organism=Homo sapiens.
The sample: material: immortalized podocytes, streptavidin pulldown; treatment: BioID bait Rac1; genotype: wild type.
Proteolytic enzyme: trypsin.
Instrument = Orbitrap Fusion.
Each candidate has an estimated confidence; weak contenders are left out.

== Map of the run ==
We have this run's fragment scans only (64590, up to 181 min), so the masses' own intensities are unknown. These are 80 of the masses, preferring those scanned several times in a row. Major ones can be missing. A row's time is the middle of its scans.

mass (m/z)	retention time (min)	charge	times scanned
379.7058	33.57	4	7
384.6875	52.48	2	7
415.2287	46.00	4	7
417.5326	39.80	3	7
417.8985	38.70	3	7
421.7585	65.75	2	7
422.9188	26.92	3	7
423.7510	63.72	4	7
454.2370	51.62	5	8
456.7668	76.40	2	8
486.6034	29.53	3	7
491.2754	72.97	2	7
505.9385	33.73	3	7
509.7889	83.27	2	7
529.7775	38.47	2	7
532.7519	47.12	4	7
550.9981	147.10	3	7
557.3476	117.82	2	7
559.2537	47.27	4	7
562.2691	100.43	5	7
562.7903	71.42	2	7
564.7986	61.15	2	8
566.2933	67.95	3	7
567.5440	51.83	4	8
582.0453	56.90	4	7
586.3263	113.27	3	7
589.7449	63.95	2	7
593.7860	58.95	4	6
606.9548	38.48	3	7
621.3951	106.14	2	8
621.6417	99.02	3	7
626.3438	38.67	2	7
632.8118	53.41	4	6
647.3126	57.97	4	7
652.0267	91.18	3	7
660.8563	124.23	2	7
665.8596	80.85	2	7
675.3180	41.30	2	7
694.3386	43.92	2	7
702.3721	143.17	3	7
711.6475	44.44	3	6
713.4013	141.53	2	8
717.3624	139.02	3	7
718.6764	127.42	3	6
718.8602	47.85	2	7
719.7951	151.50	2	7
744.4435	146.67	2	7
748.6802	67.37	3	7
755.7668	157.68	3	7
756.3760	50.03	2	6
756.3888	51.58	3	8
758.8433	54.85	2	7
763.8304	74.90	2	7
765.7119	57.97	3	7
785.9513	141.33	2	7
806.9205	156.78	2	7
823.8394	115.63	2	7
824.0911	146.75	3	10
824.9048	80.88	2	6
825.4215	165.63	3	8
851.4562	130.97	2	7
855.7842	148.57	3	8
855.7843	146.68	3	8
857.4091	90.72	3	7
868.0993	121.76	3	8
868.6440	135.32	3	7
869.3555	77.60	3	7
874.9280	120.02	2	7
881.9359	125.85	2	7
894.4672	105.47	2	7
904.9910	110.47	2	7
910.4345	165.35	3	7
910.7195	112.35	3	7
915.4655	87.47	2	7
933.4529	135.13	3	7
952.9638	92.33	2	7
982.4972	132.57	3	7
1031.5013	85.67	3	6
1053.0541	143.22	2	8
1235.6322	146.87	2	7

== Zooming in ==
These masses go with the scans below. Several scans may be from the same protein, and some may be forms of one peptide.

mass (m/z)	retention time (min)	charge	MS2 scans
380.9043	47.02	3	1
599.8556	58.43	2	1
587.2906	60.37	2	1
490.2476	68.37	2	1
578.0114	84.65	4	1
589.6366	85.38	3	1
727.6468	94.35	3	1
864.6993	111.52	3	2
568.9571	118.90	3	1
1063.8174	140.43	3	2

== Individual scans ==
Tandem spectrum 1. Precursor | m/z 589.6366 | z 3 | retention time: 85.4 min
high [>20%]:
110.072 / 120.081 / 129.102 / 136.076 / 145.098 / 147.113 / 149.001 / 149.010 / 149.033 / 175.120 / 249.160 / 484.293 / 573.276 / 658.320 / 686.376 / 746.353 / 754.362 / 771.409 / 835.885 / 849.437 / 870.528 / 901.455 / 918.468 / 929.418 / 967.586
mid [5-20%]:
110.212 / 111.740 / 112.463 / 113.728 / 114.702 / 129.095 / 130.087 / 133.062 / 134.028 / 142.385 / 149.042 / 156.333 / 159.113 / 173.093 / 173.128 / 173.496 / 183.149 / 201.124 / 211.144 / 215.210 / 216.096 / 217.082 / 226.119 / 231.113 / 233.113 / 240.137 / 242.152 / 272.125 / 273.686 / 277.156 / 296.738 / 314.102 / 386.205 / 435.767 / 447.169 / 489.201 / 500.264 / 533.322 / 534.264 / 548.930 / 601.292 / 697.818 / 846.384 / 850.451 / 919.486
Hits: {"LKDSELYFLGTDTHK": "very strong"}
Protein: HMG domain-containing protein 4 (HMGXB4, Q9UGU5)
Marked peaks: 147.113 (y1), 601.292 (y5), 658.320 (y6), 771.409 (y7), 386.205 (y7++), 918.468 (y8), 686.376 (b6), 849.437 (b7), 129.102 (y1-H2O), 130.087 (y1-NH3), 754.362 (y7-NH3), 901.455 (y8-NH3), 110.072 (imm(H)), 120.081 (imm(F)), 136.076 (imm(Y))

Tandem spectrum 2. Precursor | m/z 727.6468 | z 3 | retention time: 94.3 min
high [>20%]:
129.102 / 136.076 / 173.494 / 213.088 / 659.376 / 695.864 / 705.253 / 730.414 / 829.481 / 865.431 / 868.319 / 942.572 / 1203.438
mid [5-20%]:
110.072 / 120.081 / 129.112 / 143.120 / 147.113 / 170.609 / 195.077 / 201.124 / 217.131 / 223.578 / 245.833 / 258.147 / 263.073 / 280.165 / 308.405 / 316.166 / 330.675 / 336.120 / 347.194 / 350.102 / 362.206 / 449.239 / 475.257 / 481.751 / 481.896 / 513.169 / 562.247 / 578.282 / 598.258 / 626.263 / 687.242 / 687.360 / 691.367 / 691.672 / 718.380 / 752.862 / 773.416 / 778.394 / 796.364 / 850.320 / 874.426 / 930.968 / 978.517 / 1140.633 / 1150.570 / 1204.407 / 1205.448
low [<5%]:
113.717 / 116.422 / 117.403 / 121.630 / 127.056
Hits: {"HSSDDYYYGDISSLESSQK": "very strong"}
Protein: HMG domain-containing protein 4 (HMGXB4, Q9UGU5)
Marked peaks: 147.113 (y1), 362.206 (y3), 449.239 (y4), 578.282 (y5), 691.367 (y6), 778.394 (y7), 865.431 (y8), 978.517 (y9), 1150.570 (y11), 705.253 (b6), 868.319 (b7), 1203.438 (b10), 129.102 (y1-H2O), 258.147 (y2-NH3), 687.242 (b6-H2O), 336.120 (internal-YGD), 110.072 (imm(H)), 136.076 (imm(Y))
Another precursor seems to contribute: YSDM[Oxidation]IVAAIQAEK (2+, m/z 727.86): 347.194 (y3), 475.257 (y4), 513.169 (b4), 659.376 (y6), 730.414 (y7), 796.364 (b7), 829.481 (y8), 942.572 (y9)

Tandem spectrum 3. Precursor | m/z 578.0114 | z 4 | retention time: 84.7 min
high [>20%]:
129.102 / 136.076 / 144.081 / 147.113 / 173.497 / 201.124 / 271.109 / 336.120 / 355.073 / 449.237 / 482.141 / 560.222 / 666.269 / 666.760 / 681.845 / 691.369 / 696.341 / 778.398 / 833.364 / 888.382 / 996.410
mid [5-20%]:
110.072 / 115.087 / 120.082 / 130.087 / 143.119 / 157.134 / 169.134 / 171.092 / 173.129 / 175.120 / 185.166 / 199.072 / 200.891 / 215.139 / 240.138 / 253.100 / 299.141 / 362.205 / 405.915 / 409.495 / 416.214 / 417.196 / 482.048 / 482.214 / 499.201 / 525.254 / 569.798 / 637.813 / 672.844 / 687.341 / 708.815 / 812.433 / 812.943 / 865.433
Relative to scan 2, this peptide measures about 128.10 Da heavier. Recurring here: scan 2's y1, y3, y4, y6, y7 and y8. Moved by the same mass: that scan's b7 to 996.410 (b8 here).
Hits: {"KHSSDDYYYGDISSLESSQK": "strong"}
Protein: HMG domain-containing protein 4 (HMGXB4, Q9UGU5)
Marked peaks: 147.113 (y1), 362.205 (y3), 449.237 (y4), 691.369 (y6), 778.398 (y7), 865.433 (y8), 996.410 (b8), 666.269 (b11++), 482.214 (b12+++), 129.102 (y1-H2O), 130.087 (y1-NH3), 336.120 (internal-YGD), 110.072 (imm(H)), 136.076 (imm(Y))

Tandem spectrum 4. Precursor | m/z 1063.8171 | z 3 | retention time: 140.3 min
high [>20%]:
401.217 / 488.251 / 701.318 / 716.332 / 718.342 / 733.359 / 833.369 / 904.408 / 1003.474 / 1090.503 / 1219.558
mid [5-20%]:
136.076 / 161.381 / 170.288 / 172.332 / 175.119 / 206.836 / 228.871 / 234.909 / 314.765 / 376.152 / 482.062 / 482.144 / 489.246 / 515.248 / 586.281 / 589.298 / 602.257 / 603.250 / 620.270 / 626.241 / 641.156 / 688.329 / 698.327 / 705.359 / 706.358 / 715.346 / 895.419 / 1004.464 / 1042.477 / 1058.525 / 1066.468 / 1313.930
Hits: {"FASAENIPDLPYDYSSSLESVADETSPER": "strong"}
Protein: Biotin--protein ligase (HLCS, P50747)
Marked peaks: 175.119 (y1), 401.217 (y3), 488.251 (y4), 589.298 (y5), 718.342 (y6), 833.369 (y7), 904.408 (y8), 1003.474 (y9), 1090.503 (y10), 1219.558 (y11), 1066.468 (y19++), 620.270 (b6), 733.359 (b7), 1058.525 (b10), 701.318 (y6-NH3), 602.257 (b6-H2O), 603.250 (b6-NH3), 715.346 (b7-H2O), 716.332 (b7-NH3), 705.359 (a7), 376.152 (internal-PYD), 136.076 (imm(Y))

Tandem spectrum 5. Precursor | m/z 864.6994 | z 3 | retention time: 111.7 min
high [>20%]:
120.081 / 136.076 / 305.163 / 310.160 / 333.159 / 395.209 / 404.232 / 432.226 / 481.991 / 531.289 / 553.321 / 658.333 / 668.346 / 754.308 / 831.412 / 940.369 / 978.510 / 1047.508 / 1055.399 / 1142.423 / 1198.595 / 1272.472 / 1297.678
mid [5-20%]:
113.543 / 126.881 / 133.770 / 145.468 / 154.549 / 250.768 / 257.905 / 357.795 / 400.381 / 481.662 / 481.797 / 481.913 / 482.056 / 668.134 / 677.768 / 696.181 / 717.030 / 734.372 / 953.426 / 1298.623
Hits: {"K[Biotin]VVDYSQFQESDDADEDYGR": "weak"}
Protein: Nuclear ubiquitous casein and cyclin-dependent kinase substrate 1 (NUCKS1, Q9H1E3), if the peptide is right
Marked peaks: 395.209 (y3), 754.308 (y6), 940.369 (y8), 1055.399 (y9), 1142.423 (y10), 553.321 (b3), 668.346 (b4), 831.412 (b5), 120.081 (imm(F)), 136.076 (imm(Y))

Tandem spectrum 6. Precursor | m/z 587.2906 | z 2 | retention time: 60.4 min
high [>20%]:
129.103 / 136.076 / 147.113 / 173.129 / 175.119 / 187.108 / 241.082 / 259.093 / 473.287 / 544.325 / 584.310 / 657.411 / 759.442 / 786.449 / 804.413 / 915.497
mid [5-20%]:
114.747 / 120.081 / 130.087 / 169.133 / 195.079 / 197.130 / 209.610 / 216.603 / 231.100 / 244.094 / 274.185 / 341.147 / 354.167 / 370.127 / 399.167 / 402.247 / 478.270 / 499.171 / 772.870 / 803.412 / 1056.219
Hits: {"EEEEIAAQVR": "very strong"}
Protein: HMG domain-containing protein 4 (HMGXB4, Q9UGU5)
Marked peaks: 175.119 (y1), 274.185 (y2), 402.247 (y3), 473.287 (y4), 544.325 (y5), 657.411 (y6), 786.449 (y7), 915.497 (y8), 259.093 (b2), 241.082 (b2-H2O), 370.127 (b3-H2O), 499.171 (b4-H2O), 231.100 (a2)

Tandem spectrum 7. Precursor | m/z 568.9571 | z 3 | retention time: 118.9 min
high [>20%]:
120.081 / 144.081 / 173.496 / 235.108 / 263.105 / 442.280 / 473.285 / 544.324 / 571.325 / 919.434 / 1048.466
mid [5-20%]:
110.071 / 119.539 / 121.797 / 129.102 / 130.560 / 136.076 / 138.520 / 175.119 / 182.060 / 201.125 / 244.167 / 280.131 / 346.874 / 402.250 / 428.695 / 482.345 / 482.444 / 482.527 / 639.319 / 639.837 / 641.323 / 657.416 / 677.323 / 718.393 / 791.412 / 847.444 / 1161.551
Against scan 6, this peptide measures about 531.28 Da heavier. The peaks in common include that scan's y1, y3, y4, y5 and y6.
Hits: {"DFLREEEEIAAQVR": "strong"}
Protein: HMG domain-containing protein 4 (HMGXB4, Q9UGU5)
Marked peaks: 175.119 (y1), 402.250 (y3), 473.285 (y4), 544.324 (y5), 657.416 (y6), 263.105 (b2), 919.434 (b7), 1048.466 (b8), 1161.551 (b9), 235.108 (a2), 120.081 (imm(F))

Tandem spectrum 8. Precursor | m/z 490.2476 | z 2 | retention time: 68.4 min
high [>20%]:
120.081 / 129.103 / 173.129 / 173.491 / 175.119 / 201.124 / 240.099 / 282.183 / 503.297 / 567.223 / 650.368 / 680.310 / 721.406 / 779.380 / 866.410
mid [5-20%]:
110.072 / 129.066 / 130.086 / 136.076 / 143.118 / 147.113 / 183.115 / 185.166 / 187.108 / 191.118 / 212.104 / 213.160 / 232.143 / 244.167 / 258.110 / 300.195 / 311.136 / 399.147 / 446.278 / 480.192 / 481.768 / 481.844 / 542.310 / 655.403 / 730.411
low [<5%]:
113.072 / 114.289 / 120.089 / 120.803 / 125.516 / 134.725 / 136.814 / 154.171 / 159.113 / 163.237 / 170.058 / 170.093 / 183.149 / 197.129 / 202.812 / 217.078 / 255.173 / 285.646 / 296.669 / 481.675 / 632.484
Hits: {"LSVLSSGC[Carboxymethyl]R": "very strong"}
Protein: Biotin--protein ligase (HLCS, P50747)
Marked peaks: 175.119 (y1), 480.192 (y4), 567.223 (y5), 680.310 (y6), 779.380 (y7), 866.410 (y8), 201.124 (b2), 300.195 (b3), 183.115 (b2-H2O), 282.183 (b3-H2O), 173.129 (a2)

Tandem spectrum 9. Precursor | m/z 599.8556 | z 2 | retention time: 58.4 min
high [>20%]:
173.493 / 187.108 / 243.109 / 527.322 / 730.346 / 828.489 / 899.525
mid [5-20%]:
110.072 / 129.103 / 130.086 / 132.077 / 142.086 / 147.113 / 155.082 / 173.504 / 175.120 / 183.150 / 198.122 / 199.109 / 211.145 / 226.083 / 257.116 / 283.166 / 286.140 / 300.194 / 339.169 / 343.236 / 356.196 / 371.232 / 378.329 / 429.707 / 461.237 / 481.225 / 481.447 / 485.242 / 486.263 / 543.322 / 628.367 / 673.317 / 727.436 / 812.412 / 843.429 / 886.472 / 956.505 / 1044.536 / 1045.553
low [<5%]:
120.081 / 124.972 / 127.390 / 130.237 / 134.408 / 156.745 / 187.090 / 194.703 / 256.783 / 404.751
Hits: {"LK[Carboxymethyl]ATVTPSPVK": "moderate"}
Protein: Nuclear ubiquitous casein and cyclin-dependent kinase substrate 1 (NUCKS1, Q9H1E3), if the peptide is right
Marked peaks: 147.113 (y1), 343.236 (y3), 527.322 (y5), 628.367 (y6), 727.436 (y7), 828.489 (y8), 899.525 (y9), 543.322 (y10++), 300.194 (b2), 371.232 (b3), 129.103 (y1-H2O), 130.086 (y1-NH3), 283.166 (b2-NH3), 286.140 (internal-TPS)

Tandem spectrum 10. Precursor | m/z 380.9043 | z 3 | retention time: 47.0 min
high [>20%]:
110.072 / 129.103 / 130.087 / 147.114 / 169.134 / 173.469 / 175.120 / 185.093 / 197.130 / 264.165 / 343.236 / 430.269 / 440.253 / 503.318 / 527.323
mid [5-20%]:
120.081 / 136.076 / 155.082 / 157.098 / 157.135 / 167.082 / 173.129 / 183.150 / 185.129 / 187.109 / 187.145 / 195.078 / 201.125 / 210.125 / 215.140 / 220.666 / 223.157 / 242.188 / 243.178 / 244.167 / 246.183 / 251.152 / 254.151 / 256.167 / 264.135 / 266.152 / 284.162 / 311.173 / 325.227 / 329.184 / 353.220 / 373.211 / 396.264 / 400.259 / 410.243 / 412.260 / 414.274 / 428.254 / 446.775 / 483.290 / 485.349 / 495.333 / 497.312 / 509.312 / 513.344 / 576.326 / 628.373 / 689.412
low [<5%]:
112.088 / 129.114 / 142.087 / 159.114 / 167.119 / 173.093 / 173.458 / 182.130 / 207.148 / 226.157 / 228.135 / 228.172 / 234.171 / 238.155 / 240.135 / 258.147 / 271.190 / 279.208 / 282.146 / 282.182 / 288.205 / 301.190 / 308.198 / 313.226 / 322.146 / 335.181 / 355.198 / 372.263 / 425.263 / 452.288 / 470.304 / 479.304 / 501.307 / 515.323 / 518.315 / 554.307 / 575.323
Hits: {"LKATVTPSPVK": "very strong"}
Protein: Nuclear ubiquitous casein and cyclin-dependent kinase substrate 1 (NUCKS1, Q9H1E3)
Marked peaks: 147.114 (y1), 246.183 (y2), 343.236 (y3), 430.269 (y4), 527.323 (y5), 264.165 (y5++), 628.373 (y6), 242.188 (b2), 313.226 (b3), 414.274 (b4), 513.344 (b5), 129.103 (y1-H2O), 130.087 (y1-NH3), 228.172 (y2-H2O), 325.227 (y3-H2O), 412.260 (y4-H2O), 509.312 (y5-H2O), 396.264 (b4-H2O), 495.333 (b5-H2O), 485.349 (a5), 264.135 (internal-PSP-H2O), 266.152 (internal-SPV-H2O), 282.146 (internal-PSP), 284.162 (internal-SPV), 301.190 (internal-KAT), 373.211 (internal-ATVT), 400.259 (internal-KATV)

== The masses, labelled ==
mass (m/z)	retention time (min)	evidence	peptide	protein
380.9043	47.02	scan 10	LKATVTPSPVK	NUCKS1
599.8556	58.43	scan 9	LK[Carboxymethyl]ATVTPSPVK (uncertain)	NUCKS1, if the peptide is right
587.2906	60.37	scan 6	EEEEIAAQVR	HMGXB4
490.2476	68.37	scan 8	LSVLSSGC[Carboxymethyl]R	HLCS
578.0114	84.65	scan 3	KHSSDDYYYGDISSLESSQK	HMGXB4
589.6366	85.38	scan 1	LKDSELYFLGTDTHK	HMGXB4
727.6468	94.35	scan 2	HSSDDYYYGDISSLESSQK	HMGXB4
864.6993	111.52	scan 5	K[Biotin]VVDYSQFQESDDADEDYGR (only a guess)	NUCKS1, if the peptide is right
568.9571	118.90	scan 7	DFLREEEEIAAQVR	HMGXB4
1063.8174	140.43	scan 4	FASAENIPDLPYDYSSSLESVADETSPER	HLCS

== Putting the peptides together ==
- Scans 1, 2, 3, 6 and 7: 5 peptides of HMG domain-containing protein 4 (HMGXB4, Q9UGU5). These scans cover residues 39-52, 59-73 and 77-96 of its 601 residues.
- Scans 4 and 8: 2 peptides of Biotin--protein ligase (HLCS, P50747). These scans cover residues 122-150 and 282-290 of its 726 residues.